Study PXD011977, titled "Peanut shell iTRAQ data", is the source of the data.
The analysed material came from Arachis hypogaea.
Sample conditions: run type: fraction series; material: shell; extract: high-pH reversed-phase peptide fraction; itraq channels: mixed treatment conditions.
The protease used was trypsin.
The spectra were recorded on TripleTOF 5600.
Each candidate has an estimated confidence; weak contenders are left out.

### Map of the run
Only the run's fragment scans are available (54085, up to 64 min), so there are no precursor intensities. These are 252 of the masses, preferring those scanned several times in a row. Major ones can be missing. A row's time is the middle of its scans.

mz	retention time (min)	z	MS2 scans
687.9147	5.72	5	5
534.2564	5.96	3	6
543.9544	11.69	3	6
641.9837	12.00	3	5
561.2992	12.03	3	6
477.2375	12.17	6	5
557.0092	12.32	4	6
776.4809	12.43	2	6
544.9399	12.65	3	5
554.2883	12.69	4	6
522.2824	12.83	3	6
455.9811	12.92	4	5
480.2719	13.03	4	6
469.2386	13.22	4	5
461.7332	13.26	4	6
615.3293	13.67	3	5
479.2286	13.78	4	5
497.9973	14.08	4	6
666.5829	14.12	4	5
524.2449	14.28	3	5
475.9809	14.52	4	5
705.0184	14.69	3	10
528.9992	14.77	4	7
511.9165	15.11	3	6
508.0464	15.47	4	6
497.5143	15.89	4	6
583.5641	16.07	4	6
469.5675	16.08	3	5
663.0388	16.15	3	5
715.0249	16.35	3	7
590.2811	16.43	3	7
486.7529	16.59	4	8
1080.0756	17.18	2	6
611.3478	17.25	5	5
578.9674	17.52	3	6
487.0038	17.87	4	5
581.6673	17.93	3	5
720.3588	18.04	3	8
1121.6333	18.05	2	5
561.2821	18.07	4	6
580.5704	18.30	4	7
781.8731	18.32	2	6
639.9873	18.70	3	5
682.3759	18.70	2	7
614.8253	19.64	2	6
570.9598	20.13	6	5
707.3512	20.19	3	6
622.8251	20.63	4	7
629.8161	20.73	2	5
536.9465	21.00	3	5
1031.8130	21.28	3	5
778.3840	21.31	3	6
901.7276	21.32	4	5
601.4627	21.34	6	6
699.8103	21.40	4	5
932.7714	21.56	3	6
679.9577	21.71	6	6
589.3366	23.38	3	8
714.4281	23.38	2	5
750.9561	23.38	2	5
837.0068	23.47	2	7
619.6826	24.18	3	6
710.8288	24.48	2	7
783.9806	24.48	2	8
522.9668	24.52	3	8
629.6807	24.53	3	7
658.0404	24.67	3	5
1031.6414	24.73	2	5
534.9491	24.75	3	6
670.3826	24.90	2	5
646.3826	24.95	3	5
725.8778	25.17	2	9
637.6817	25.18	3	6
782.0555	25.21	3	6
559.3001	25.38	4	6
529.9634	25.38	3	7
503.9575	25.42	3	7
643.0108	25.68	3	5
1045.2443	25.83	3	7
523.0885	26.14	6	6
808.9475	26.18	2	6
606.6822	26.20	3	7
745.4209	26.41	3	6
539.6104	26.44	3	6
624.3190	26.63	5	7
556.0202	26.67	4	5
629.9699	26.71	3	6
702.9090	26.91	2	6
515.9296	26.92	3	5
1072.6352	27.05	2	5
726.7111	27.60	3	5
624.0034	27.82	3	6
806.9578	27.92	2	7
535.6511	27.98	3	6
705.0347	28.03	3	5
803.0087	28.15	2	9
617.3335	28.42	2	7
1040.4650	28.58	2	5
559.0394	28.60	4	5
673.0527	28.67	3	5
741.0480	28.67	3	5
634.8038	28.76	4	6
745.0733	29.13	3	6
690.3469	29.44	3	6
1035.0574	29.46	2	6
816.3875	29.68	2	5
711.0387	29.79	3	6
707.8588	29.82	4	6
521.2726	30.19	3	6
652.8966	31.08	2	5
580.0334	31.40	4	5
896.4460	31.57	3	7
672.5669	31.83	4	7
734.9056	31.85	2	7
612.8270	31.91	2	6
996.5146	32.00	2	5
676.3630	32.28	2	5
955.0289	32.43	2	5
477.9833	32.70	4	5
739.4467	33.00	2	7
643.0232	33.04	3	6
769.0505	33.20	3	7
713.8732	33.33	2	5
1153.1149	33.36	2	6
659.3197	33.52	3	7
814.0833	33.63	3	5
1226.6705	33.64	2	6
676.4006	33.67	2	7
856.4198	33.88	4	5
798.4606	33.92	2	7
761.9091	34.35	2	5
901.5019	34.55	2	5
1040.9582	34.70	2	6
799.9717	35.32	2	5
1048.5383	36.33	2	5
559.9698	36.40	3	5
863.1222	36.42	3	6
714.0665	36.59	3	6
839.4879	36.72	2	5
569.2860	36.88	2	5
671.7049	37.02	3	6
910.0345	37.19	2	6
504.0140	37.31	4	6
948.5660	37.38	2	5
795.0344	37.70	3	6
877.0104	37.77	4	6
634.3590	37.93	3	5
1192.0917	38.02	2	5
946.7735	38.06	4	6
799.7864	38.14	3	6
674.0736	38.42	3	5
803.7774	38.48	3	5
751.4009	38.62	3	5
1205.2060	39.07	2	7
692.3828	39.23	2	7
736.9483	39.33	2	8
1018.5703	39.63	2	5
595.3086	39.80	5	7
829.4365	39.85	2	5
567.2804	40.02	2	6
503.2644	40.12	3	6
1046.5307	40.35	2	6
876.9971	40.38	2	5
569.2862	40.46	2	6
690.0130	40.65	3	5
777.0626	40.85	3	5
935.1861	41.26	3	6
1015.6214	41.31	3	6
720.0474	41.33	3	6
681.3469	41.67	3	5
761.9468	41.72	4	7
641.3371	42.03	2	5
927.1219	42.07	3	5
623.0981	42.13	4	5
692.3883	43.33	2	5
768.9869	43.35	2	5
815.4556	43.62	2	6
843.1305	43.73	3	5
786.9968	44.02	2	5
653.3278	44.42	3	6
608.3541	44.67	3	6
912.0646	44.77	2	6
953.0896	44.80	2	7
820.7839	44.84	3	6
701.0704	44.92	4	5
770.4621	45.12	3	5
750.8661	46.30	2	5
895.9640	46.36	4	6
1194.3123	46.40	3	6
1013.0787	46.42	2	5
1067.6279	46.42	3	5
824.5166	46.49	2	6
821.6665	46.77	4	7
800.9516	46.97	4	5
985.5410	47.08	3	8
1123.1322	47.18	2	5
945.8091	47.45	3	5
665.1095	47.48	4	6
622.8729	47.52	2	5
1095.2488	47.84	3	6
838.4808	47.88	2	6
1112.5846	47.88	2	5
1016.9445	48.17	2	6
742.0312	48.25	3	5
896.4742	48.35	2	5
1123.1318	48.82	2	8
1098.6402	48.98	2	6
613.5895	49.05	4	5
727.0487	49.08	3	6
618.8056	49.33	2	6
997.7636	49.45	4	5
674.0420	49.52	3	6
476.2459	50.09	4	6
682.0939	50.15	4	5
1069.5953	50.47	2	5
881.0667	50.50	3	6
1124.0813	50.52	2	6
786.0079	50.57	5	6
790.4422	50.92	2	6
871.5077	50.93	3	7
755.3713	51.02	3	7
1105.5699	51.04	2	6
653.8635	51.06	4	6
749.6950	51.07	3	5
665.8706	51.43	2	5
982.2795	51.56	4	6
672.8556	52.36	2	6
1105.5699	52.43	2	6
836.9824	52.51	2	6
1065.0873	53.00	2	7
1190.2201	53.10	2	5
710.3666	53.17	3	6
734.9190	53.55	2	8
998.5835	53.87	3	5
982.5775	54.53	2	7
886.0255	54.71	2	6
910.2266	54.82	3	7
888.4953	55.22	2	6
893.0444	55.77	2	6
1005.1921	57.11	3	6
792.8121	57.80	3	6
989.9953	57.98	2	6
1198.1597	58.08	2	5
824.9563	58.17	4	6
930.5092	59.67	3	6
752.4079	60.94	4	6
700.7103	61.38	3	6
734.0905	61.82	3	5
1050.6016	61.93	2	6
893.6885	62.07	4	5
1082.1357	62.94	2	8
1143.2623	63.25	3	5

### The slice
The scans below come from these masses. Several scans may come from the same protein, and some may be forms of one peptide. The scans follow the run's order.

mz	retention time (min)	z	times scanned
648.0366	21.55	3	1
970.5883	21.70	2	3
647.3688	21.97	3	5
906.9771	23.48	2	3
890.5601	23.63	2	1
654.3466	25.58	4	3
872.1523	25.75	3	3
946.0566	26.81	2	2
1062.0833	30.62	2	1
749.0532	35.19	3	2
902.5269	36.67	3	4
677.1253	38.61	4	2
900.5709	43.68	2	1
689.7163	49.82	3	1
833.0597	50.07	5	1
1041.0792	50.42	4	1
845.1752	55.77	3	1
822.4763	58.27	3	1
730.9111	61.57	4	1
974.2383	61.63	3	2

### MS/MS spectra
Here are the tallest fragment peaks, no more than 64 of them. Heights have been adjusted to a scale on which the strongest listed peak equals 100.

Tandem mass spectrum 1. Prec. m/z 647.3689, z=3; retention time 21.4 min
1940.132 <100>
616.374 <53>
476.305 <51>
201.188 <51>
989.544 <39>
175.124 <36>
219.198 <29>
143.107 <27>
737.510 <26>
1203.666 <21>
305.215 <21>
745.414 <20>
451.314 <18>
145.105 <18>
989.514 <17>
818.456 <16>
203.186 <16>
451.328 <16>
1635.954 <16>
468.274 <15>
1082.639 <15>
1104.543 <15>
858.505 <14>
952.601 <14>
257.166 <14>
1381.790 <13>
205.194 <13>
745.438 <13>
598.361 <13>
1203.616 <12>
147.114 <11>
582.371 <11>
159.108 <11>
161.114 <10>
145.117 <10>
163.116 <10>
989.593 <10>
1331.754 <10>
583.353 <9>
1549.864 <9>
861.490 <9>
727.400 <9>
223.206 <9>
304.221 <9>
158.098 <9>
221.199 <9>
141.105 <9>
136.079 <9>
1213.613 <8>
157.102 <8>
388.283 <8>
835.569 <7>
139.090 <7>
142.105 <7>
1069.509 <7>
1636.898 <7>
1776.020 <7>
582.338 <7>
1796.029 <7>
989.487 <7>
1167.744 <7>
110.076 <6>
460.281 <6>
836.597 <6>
Peak annotations: y4 460.281; y6 616.374; y7 745.414; y8 858.505; y9 989.544; y10 1104.543; y11 1203.616; b1 737.510; b2 836.597; b3++ 476.305; b4 1082.639; b5++ 598.361; b7 1381.790; y2-NH3 257.166; y7-H2O 727.400; b9-H2O 1549.864; p 1940.132
Proposed peptide: [+304.2054]-K[+304.2054]VDMLEGVSVVR
How sure: secure, 99%

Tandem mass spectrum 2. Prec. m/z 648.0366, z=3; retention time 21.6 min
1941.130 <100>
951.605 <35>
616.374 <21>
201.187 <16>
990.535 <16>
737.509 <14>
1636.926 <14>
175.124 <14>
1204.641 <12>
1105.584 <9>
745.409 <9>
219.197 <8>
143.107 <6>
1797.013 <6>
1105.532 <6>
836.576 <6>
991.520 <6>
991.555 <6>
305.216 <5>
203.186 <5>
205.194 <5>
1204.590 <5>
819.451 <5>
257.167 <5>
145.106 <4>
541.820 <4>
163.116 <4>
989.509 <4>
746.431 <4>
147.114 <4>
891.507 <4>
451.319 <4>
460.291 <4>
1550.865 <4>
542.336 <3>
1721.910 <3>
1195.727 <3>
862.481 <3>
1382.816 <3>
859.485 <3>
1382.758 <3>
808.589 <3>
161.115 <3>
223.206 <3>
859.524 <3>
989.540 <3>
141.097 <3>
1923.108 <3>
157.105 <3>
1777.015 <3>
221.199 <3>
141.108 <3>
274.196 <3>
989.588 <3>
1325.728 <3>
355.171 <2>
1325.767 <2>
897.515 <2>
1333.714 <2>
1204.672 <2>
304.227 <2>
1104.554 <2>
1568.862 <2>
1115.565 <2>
Peak annotations: y6 616.374; y9 991.520; b1 737.509; b2 836.576; b3 951.605; a2 808.589
Proposed peptide: [+304.2054]-K[+304.2054]VDM[+15.9949]LDGVSVVR
How sure: probable, 90%

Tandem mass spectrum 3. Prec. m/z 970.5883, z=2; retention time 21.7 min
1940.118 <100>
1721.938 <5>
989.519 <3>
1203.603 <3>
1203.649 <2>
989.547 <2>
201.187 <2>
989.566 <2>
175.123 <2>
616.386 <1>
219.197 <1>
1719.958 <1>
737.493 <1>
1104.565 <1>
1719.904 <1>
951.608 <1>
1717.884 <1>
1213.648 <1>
The same neutral mass as scan 1, in a different charge state and at about the same time. Recurring here: that scan's y6, y9 and y10.
Peak annotations: y6 616.386; y9 989.547; y10 1104.565; y11 1203.649; b3 951.608
Proposed peptide: [+304.2054]-K[+304.2054]VDMLEGVSVVR
How sure: probable, 90%

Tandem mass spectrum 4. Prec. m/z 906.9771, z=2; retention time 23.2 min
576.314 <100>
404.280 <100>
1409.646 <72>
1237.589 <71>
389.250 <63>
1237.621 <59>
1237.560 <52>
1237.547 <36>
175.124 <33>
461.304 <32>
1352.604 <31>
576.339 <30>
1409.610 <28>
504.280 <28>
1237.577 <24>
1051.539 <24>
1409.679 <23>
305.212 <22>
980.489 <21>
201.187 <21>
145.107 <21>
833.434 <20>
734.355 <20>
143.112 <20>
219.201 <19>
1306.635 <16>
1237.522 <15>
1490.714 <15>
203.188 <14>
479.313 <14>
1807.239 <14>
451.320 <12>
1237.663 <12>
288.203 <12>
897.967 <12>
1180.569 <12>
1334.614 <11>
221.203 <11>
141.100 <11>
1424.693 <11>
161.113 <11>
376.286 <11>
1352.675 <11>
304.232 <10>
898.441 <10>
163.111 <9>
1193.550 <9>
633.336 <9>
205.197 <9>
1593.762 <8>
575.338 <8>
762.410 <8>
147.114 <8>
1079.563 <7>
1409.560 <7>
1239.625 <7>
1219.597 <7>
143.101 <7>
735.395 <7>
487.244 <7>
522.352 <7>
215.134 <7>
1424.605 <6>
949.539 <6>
Peak annotations: y2 288.203; y3 389.250; y4 504.280; y6 734.355; y9 1051.539; y10 1180.569; y11 1237.621; y13 1409.646; b1 404.280; b2 461.304; b3 576.339; b6 833.434; b7 980.489; b8 1079.563; b11 1424.693; y4-NH3 487.244; y11-H2O 1219.597; y12-H2O 1334.614; a1 376.286; p-H2O++ 897.967; p-NH3++ 898.441; tag ion 305.212
Proposed peptide: [+304.2054]-VGN[+0.9840]GEAFVTEDTLR
How sure: probable, 90%

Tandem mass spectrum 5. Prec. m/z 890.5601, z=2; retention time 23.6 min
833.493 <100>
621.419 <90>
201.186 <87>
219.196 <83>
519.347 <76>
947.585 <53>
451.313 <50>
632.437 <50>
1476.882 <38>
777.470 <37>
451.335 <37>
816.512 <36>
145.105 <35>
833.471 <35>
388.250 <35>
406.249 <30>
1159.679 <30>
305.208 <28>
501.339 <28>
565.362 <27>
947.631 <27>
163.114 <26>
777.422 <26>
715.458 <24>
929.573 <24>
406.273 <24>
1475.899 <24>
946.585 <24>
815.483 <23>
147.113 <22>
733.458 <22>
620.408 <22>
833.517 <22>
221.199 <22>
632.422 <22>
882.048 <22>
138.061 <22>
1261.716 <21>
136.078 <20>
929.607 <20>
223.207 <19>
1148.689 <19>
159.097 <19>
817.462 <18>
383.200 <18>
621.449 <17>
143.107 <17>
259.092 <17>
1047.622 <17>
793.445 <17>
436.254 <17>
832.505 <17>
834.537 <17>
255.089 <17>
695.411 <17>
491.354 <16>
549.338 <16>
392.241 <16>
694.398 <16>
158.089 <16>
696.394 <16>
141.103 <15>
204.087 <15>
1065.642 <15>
Peak annotations: y1 451.313; y3 621.419; y5 833.493; y6 946.585; y7 1047.622; y8 1148.689; b2 519.347; b3 632.422; b4 733.458; b5 834.537; b6 947.585; b8 1159.679; y6-NH3 929.573; b2-H2O 501.339; b4-H2O 715.458; b5-H2O 816.512; b6-H2O 929.607; a2 491.354; p-NH3++ 882.048; tag ion 305.208
Proposed peptide: [+304.2054]-TIITTLPN[+0.9840]GIK[+304.2054]
How sure: secure, 99%

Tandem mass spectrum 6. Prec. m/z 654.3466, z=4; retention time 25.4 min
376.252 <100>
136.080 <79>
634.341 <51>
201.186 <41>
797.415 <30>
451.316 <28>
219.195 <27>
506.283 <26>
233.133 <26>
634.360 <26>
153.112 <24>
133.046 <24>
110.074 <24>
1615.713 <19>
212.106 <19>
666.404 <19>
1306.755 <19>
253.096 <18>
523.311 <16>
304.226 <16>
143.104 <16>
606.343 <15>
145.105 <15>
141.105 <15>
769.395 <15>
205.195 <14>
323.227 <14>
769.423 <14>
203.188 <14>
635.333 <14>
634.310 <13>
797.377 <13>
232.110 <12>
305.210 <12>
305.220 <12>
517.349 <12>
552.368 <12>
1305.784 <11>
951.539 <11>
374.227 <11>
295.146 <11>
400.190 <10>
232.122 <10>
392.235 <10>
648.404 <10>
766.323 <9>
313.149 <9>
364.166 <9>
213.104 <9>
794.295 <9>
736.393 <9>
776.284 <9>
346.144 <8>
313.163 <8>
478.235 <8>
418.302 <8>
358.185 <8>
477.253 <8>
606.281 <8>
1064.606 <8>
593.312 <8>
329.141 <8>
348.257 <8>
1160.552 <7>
Peak annotations: y1 451.316; y2 552.368; y3 666.404; y6 951.539; y7 1064.606; y9 1305.784; b1 392.235; b2 506.283; b3 634.341; b4 797.415; y3-H2O 648.404; a3 606.343; int(PNT) 313.149; tag ion 305.210
Proposed peptide: [+304.2054]-SNQYPNTSLIQIEGVNTK[+304.2054]
How sure: secure, 99%

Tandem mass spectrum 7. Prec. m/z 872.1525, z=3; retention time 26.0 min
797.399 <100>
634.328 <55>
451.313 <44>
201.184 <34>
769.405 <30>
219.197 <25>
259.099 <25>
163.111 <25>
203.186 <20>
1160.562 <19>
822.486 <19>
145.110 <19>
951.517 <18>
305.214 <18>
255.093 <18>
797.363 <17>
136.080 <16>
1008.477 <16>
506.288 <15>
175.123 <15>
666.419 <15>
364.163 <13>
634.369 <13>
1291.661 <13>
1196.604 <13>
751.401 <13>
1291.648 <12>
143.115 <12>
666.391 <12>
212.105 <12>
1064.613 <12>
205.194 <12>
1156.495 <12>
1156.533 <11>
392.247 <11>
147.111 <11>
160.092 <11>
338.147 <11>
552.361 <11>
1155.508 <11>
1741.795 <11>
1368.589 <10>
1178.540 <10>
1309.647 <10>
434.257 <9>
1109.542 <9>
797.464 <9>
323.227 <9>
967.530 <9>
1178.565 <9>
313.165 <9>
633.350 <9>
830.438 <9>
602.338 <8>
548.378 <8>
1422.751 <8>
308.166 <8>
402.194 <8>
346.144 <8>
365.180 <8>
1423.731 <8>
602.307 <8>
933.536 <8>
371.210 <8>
The same neutral mass as scan 6, in a different charge state. Shared peaks include that scan's b2, b4, y1, y2, y3 and y7.
Peak annotations: y1 451.313; y2 552.361; y3 666.419; y5 822.486; y6 951.517; y7 1064.613; b1 392.247; b2 506.288; b4 797.399; b6 1008.477; b7 1109.542; b8 1196.604; b9 1309.647; b10 1422.751; y6-H2O 933.536; b8-H2O 1178.565; b9-H2O 1291.661; a4 769.405
Proposed peptide: [+304.2054]-SNQYPNTSLIQIEGVNTK[+304.2054]
How sure: secure, 99%

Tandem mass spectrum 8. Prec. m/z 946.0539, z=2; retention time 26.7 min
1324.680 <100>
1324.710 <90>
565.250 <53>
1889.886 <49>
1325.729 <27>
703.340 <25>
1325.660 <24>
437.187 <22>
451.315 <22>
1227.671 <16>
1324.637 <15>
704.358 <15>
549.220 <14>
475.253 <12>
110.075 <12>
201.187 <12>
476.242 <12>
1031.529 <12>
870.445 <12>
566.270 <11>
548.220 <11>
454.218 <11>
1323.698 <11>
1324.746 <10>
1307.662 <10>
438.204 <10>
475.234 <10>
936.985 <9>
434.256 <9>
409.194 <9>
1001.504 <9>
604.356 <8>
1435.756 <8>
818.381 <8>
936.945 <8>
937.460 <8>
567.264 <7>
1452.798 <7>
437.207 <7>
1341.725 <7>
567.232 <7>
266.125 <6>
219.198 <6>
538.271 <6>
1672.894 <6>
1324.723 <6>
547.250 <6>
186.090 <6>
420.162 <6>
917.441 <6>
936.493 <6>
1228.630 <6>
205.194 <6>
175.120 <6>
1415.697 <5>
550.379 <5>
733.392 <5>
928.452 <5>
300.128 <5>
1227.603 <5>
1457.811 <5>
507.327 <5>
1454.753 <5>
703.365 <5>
Peak annotations: y1 451.315; y2 550.379; y10 1457.811; b1 434.256; b3 604.356; b4 733.392; b5 870.445; b6 1001.504; b8 1228.630; b9 1341.725; b9-H2O 1323.698; b9-NH3 1324.680
Proposed peptide: [+304.2054]-EGLEHMVQLVK[+304.2054]
How sure: secure, 99%

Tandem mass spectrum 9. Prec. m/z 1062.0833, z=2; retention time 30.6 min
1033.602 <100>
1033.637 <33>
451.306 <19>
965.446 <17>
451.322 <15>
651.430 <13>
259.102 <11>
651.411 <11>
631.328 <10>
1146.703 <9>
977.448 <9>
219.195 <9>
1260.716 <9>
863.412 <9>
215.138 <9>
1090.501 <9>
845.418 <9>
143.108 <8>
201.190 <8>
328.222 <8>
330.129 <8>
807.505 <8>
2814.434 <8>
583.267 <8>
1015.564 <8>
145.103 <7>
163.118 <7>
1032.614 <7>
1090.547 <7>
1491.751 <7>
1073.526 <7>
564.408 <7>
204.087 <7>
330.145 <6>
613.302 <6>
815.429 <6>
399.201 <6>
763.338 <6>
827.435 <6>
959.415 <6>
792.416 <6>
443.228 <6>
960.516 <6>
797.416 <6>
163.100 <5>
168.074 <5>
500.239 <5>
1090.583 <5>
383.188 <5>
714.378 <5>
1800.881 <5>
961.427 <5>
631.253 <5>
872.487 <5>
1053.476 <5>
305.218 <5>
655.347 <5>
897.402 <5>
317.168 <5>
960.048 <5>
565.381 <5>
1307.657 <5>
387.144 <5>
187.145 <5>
Peak annotations: y1 451.322; y2 564.408; y3 651.430; y7 1033.602; y8 1146.703; b2 215.138; b3 328.222; b6 631.328; b8 863.412; b9 977.448; b10 1090.547; b7-H2O 714.378; b8-H2O 845.418; b10-NH3 1073.526; a2 187.145; int(PEGV) 383.188
Proposed peptide: TILSSETMNIPEGVSIK[+304.2054]
How sure: secure, 99%

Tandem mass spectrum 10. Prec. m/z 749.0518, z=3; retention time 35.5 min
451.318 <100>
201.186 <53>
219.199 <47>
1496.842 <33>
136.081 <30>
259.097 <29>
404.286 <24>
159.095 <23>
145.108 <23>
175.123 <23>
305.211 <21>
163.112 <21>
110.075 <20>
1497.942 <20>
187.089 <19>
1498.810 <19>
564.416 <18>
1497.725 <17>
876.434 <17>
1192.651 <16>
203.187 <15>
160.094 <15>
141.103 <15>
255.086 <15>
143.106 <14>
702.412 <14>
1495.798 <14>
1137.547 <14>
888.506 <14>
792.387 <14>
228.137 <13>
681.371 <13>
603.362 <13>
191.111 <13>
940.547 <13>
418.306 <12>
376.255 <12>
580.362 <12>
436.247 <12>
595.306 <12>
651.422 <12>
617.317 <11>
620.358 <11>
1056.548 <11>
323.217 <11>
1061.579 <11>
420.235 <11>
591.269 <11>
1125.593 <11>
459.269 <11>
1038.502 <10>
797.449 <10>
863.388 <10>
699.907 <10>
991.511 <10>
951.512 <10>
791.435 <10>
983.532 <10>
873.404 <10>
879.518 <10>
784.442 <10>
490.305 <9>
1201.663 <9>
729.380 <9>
Peak annotations: -
Proposed peptide: no confident match

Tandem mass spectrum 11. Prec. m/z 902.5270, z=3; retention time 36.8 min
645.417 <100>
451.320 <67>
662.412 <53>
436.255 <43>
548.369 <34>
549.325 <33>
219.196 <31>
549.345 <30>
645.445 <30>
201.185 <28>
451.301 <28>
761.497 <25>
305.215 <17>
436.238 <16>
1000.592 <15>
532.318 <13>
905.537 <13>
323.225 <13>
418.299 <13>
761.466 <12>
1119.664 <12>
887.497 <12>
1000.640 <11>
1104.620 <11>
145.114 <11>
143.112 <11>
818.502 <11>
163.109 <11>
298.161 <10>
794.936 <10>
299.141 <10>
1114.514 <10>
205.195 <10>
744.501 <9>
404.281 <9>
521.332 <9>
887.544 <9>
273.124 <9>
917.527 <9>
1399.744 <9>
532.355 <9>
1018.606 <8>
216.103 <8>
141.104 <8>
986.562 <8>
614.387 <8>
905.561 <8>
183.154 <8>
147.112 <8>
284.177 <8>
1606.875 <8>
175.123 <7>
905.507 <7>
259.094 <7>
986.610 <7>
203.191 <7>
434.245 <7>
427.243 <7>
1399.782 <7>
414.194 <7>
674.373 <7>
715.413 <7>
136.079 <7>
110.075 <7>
Peak annotations: y1 451.320; y2 548.369; y3 645.417; y4 744.501; y7 986.610; b1 436.255; b2 549.345; b3 662.412; b4 761.497; b5 818.502; b6 905.537; b8 1119.664; b13 1606.875; b6-H2O 887.544; a2 521.332; tag ion 305.215
Proposed peptide: [+304.2054]-MIIVGSITGNTNTLAGNVPPK[+304.2054]
How sure: secure, 99%

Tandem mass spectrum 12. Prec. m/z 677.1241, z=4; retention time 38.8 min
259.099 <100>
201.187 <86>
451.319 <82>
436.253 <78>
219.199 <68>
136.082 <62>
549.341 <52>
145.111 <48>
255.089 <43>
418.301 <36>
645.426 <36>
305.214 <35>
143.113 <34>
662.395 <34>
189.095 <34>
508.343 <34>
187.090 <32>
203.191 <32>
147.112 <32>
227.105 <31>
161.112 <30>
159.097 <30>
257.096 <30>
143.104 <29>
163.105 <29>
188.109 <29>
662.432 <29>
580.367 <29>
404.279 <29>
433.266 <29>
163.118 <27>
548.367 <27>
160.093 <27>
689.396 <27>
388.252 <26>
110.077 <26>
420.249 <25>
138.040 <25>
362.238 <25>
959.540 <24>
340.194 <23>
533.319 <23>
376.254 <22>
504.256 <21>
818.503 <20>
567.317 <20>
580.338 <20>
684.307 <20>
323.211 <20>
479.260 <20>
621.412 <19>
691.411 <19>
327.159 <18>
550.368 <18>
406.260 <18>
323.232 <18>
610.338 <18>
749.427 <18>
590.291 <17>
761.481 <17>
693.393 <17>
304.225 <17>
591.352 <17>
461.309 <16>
Same neutral mass as scan 11, at another charge, but 2 min later. The peaks in common include that scan's b1, b2, b4, b5, y1, y2 and y3.
Peak annotations: y1 451.319; y2 548.367; y3 645.426; y3++ 323.211; b1 436.253; b2 549.341; b3 662.432; b4 761.481; b5 818.503; tag ion 305.214
Proposed peptide: [+304.2054]-MIIVGSITGNTNTLAGNVPPK[+304.2054]
How sure: probable, 90%

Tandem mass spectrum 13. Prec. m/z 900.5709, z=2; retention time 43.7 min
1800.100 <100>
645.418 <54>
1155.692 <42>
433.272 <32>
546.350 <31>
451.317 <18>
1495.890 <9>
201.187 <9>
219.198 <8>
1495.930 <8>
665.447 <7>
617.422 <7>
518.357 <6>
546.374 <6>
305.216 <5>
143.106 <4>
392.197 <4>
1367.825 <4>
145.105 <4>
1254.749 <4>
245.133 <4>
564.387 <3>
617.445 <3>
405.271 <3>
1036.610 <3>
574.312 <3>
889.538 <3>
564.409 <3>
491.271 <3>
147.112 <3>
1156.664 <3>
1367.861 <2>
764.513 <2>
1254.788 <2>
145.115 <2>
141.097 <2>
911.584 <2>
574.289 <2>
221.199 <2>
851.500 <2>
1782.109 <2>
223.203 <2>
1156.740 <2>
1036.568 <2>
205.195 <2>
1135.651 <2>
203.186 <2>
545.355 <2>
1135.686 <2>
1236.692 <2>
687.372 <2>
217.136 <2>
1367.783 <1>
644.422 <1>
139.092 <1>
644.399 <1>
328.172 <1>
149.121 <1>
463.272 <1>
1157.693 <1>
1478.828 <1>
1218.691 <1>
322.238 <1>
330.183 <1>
Peak annotations: y1 451.317; y2 564.409; y3 665.447; y4 764.513; y5 911.584; y7 1155.692; y8 1254.788; y9 1367.861; b1 433.272; b2 546.350; b3 645.418; b5 889.538; b6 1036.610; b7 1135.686; a1 405.271; a2 518.357; a3 617.422; int(PFF) 392.197
Proposed peptide: [+304.2054]-QLVPFFVTIK[+304.2054]
How sure: secure, 99%

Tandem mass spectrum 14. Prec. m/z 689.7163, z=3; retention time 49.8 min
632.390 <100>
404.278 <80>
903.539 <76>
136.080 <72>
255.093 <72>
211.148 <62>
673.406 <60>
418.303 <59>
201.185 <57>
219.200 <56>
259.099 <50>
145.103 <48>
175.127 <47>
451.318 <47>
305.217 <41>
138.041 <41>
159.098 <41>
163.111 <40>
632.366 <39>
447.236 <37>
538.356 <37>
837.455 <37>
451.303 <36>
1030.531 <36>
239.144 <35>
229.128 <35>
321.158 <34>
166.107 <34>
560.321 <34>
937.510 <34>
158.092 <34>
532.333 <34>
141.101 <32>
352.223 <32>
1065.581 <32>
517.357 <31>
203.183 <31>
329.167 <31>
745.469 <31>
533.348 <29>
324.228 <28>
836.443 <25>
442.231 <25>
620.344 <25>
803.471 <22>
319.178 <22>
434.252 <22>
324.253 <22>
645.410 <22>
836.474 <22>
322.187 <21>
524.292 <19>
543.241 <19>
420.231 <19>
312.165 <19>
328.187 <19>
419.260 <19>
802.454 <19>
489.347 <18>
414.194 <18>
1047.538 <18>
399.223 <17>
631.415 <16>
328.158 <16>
Peak annotations: y4 447.236; y5 560.321; y6 673.406; y7 836.474; y8 937.510; y9 1065.581; b1 404.278; b2 517.357; b3 632.390; b4 745.469; b6 903.539; y1-NH3 158.092; y2-NH3 229.128; y9-H2O 1047.538; y9-H2O++ 524.292
Proposed peptide: [+304.2054]-VLDITGVQTYIINSAR
How sure: secure, 99%

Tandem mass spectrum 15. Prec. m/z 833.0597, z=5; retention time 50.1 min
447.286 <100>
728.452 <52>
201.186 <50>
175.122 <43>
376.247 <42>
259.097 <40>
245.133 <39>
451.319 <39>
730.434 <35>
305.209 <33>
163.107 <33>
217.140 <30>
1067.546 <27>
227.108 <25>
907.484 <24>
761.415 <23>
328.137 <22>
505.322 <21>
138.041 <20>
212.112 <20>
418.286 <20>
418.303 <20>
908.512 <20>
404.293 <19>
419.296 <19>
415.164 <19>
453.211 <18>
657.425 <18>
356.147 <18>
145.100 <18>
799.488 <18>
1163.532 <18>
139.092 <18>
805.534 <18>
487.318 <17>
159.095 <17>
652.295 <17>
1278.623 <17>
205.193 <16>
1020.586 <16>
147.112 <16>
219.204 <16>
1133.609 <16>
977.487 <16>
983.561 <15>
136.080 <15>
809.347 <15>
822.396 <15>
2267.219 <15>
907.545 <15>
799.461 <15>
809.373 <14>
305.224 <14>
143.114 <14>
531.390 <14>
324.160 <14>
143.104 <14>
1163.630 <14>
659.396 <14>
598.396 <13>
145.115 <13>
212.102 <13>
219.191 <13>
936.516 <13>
Peak annotations: y1 451.319; y2 598.396; b1 376.247; b2 447.286; b4 657.425; b5 728.452; b6 799.488; b16++ 1133.609; a2 419.296; int(PEK[+304.2054]) 659.396; int(APEK[+304.2054]) 730.434; tag ion 305.209
Proposed peptide: [+304.2054]-AAPIAAPEK[+304.2054]PPEEELNPFLIFPNPEENFK[+304.2054]
How sure: probable, 90%

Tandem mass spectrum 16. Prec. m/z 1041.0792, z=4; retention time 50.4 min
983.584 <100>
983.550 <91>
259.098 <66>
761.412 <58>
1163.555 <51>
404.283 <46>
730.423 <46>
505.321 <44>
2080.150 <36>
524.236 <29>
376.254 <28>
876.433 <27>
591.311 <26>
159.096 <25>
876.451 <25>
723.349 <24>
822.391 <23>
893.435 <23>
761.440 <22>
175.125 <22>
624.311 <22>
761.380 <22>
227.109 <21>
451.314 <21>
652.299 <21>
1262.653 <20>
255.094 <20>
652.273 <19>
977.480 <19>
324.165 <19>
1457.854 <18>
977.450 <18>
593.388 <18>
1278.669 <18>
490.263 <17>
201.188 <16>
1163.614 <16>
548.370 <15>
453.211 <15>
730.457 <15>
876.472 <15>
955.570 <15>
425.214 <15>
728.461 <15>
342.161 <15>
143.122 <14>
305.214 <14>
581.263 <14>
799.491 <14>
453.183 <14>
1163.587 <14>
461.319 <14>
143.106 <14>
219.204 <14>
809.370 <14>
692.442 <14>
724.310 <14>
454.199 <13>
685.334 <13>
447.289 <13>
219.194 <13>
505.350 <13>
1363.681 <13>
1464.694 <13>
Same neutral mass as scan 15, in a different charge state and at about the same time. Recurring here: scan 15's b1, b2, b5, b6 and y1.
Peak annotations: y1 451.314; y7++ 591.311; y8 1278.669; b1 376.254; b2 447.289; b5 728.461; b6 799.491; y7-H2O 1163.587; y10-NH3++ 761.412; tag ion 305.214
Proposed peptide: [+304.2054]-AAPIAAPEK[+304.2054]PPEEELNPFLIFPNPEENFK[+304.2054]
How sure: probable, 90%

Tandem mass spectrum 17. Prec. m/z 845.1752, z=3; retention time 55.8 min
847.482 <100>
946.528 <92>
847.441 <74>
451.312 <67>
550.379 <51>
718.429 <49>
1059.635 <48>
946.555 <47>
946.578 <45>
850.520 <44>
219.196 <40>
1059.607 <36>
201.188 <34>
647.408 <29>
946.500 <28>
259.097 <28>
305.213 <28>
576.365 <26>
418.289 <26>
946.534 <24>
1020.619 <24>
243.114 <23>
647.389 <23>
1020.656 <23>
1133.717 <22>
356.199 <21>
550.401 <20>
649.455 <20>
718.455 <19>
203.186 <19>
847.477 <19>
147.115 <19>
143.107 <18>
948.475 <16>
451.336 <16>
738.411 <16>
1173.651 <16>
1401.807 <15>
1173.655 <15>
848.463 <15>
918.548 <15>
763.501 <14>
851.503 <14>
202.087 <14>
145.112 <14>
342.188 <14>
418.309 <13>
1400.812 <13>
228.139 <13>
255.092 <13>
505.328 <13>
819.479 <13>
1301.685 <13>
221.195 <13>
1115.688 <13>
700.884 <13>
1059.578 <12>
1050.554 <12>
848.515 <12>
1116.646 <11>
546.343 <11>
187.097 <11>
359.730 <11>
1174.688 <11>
Peak annotations: y1 451.312; y2 550.379; y3 649.455; y4 763.501; y5 850.520; y7 1020.619; y8 1133.717; b1 418.289; b2 505.328; b3 576.365; b4 647.408; b5 718.429; b6 847.482; b7 946.555; b8 1059.635; b9 1116.646; b10 1173.655; b12 1400.812; y6-NH3 946.578; y8-H2O 1115.688; a7 918.548; tag ion 305.213; b12 M+1 1401.807
Proposed peptide: [+304.2054]-LSAAAEVIGGQVLGISNVVK[+304.2054]
How sure: secure, 99%

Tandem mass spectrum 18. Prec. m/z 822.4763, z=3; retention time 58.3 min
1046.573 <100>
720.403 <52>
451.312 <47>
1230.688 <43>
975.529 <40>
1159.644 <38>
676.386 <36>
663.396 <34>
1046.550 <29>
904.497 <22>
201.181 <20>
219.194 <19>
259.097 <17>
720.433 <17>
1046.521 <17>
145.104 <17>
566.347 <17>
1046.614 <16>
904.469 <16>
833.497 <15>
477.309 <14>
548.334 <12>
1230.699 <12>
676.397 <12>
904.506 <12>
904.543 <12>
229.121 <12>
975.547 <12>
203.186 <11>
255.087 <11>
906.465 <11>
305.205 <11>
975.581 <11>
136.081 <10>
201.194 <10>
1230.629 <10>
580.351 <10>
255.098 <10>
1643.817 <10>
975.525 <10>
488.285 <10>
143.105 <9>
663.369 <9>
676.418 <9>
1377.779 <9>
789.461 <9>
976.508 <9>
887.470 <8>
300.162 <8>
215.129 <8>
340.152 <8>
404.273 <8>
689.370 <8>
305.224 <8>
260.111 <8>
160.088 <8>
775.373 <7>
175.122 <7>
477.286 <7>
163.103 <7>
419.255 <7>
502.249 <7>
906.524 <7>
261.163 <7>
Peak annotations: y1 451.312; y2 566.347; y3 663.396; y4 720.433; y5 833.497; y6 904.543; y7 975.581; y7++ 488.285; b3 548.334; b4 676.397; b6 904.506; b7 975.547; b8 1046.573; b9 1159.644; b10 1230.699; b11 1377.779; b6-NH3 887.470
Proposed peptide: [+304.2054]-TAAQLDAALAFLAAIGPDK[+304.2054]
How sure: secure, 99%

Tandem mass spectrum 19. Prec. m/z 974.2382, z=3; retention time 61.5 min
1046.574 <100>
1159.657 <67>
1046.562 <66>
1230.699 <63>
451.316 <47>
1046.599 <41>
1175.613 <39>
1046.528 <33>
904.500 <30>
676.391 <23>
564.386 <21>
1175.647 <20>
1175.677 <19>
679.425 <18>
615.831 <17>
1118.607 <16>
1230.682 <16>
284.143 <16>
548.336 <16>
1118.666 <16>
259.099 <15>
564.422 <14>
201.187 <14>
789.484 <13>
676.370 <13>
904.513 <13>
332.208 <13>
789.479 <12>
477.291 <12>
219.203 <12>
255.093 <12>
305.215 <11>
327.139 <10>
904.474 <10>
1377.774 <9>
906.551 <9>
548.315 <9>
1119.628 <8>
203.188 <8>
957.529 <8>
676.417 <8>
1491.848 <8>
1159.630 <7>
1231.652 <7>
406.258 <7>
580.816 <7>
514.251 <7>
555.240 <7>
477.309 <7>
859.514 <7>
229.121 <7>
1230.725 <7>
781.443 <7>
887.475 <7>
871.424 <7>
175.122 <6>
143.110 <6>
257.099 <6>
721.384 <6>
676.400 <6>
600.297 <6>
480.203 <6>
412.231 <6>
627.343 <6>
Peak annotations: y1 451.316; y3 679.425; y5 906.551; y8 1175.647; b1 406.258; b2 477.291; b3 548.336; b4 676.391; b5 789.479; b6 904.500; b8 1046.574; b9 1159.657; b10 1230.699; b11 1377.774; b6-NH3 887.475; b7-H2O 957.529; int(PDNLD) 555.240
Proposed peptide: [+304.2054]-TAAQLDAALAFLAAIGPDNLDLK[+304.2054]
How sure: secure, 99%

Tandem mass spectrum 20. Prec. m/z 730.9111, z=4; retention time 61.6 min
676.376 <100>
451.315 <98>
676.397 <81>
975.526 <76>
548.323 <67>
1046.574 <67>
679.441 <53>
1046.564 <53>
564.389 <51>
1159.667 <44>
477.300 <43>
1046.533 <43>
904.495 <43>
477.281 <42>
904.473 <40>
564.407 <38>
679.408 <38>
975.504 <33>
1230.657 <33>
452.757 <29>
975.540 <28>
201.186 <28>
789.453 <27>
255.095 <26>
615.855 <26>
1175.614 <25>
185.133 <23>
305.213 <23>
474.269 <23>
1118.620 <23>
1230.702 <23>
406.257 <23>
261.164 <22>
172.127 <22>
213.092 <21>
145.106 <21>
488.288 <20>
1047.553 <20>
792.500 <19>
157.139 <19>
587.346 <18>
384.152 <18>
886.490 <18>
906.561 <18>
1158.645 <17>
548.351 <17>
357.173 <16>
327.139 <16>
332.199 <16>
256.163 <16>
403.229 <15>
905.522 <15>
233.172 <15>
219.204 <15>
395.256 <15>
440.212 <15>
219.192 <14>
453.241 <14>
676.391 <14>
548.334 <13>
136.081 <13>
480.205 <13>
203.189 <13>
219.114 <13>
The same neutral mass as scan 19, at another charge and at about the same time. Recurring here: that scan's b4, b6, b8, b9, b10, y1, y3 and y5.
Peak annotations: y1 451.315; y2 564.407; y3 679.441; y4 792.500; y5 906.561; y7 1118.620; b1 406.257; b2 477.300; b3 548.334; b4 676.391; b6 904.495; b7 975.540; b8 1046.574; b9 1159.667; b10 1230.702; y8-NH3 1158.645; b6-H2O 886.490; int(AAL) 256.163; int(GPDN) 384.152; int(PDNL) 440.212; tag ion 305.213
Proposed peptide: [+304.2054]-TAAQLDAALAFLAAIGPDNLDLK[+304.2054]
How sure: secure, 99%

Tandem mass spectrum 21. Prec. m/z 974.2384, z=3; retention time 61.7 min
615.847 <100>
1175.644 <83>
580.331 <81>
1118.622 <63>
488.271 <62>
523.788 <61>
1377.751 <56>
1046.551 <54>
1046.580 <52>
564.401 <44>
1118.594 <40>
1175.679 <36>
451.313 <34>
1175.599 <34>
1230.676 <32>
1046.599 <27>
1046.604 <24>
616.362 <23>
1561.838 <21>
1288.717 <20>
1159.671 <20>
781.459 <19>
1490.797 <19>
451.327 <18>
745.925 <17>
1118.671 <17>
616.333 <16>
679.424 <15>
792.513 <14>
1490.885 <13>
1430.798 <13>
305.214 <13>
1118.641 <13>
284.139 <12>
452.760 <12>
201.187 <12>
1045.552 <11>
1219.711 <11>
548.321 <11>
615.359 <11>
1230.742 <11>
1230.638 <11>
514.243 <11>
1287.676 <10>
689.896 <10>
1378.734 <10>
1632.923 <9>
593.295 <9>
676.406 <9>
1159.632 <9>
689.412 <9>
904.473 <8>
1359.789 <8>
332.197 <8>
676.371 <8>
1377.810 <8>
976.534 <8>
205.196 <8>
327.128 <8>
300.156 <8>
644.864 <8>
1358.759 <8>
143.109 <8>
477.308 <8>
The same precursor as scan 19 and at about the same time. Recurring here: that scan's b4, b8, b9, b10, b11, y1, y3 and y8.
Peak annotations: y1 451.313; y2 564.401; y3 679.424; y4 792.513; y7 1118.641; y8 1175.644; y9 1288.717; y9++ 644.864; y10 1359.789; y11 1430.798; b4 676.406; b8 1046.580; b9 1159.671; b10 1230.676; b11 1377.751; b14 1632.923; int(LDA) 300.156; int(PDN) 327.128; int(LAF) 332.197
Proposed peptide: [+304.2054]-TAAQLDAALAFLAAIGPDNLDLK[+304.2054]
How sure: secure, 99%

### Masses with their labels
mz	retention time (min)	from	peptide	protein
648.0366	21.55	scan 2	[+304.2054]-K[+304.2054]VDM[+15.9949]LDGVSVVR	Large ribosomal subunit protein uL6 alpha-beta domain-containing protein (A0A444ZDI4)
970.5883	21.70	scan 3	[+304.2054]-K[+304.2054]VDMLEGVSVVR	a variant or close relative of Large ribosomal subunit protein uL6 alpha-beta domain-containing protein (A0A444ZDI4)
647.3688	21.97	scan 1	[+304.2054]-K[+304.2054]VDMLEGVSVVR	a variant or close relative of Large ribosomal subunit protein uL6 alpha-beta domain-containing protein (A0A444ZDI4)
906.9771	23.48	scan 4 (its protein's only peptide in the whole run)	[+304.2054]-VGN[+0.9840]GEAFVTEDTLR	Enhancer of mRNA-decapping protein 4 WD40 repeat region domain-containing protein (A0A445ANH3) (rests on one peptide)
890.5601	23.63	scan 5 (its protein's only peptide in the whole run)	[+304.2054]-TIITTLPN[+0.9840]GIK[+304.2054]	Complex III subunit II (A0A445A372) (rests on one peptide)
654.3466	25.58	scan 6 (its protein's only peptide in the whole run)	[+304.2054]-SNQYPNTSLIQIEGVNTK[+304.2054]	60S ribosomal protein (A0A444YD31) (rests on one peptide)
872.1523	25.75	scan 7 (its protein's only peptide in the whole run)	[+304.2054]-SNQYPNTSLIQIEGVNTK[+304.2054]	60S ribosomal protein (A0A444YD31) (rests on one peptide)
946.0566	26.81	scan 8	[+304.2054]-EGLEHMVQLVK[+304.2054]	Enoyl reductase (ER) domain-containing protein (A0A445A6F4)
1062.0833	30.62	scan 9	TILSSETMNIPEGVSIK[+304.2054]	Large ribosomal subunit protein uL6 alpha-beta domain-containing protein (A0A444ZDI4)
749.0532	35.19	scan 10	unknown	-
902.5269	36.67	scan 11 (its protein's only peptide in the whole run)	[+304.2054]-MIIVGSITGNTNTLAGNVPPK[+304.2054]	a variant or close relative of NADPH-protochlorophyllide oxidoreductase (A0A445DYV9) (rests on one peptide)
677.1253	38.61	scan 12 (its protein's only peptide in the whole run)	[+304.2054]-MIIVGSITGNTNTLAGNVPPK[+304.2054]	a variant or close relative of NADPH-protochlorophyllide oxidoreductase (A0A445DYV9) (rests on one peptide)
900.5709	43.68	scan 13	[+304.2054]-QLVPFFVTIK[+304.2054]	Enoyl reductase (ER) domain-containing protein (A0A445A6F4)
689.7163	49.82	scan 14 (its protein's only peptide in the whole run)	[+304.2054]-VLDITGVQTYIINSAR	PLATZ transcription factor family protein (A0A444WVN6) (rests on one peptide)
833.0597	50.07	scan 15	[+304.2054]-AAPIAAPEK[+304.2054]PPEEELNPFLIFPNPEENFK[+304.2054]	glutamine--tRNA ligase (A0A444XUY1)
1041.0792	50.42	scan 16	[+304.2054]-AAPIAAPEK[+304.2054]PPEEELNPFLIFPNPEENFK[+304.2054]	glutamine--tRNA ligase (A0A444XUY1)
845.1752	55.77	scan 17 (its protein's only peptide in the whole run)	[+304.2054]-LSAAAEVIGGQVLGISNVVK[+304.2054]	Adenylyl cyclase-associated protein (A0A445A8N3) (rests on one peptide)
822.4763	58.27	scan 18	[+304.2054]-TAAQLDAALAFLAAIGPDK[+304.2054]	a variant or close relative of glutamine--tRNA ligase (A0A444XUY1)
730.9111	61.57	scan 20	[+304.2054]-TAAQLDAALAFLAAIGPDNLDLK[+304.2054]	glutamine--tRNA ligase (A0A444XUY1)
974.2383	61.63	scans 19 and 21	[+304.2054]-TAAQLDAALAFLAAIGPDNLDLK[+304.2054]	glutamine--tRNA ligase (A0A444XUY1)

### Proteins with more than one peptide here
- Scans 1, 2, 3 and 9: 3 peptides of Large ribosomal subunit protein uL6 alpha-beta domain-containing protein (Ahy_B04g069768, A0A444ZDI4) or of its close relatives.
- Scans 8 and 13: 2 peptides of Enoyl reductase (ER) domain-containing protein (Ahy_B03g067317, A0A445A6F4). These scans cover residues 281-290 and 292-302 of its 339 residues.
- Scans 15, 16, 18, 19, 20 and 21: 3 peptides of glutamine--tRNA ligase (Ahy_B09g099860, A0A444XUY1) or of its close relatives.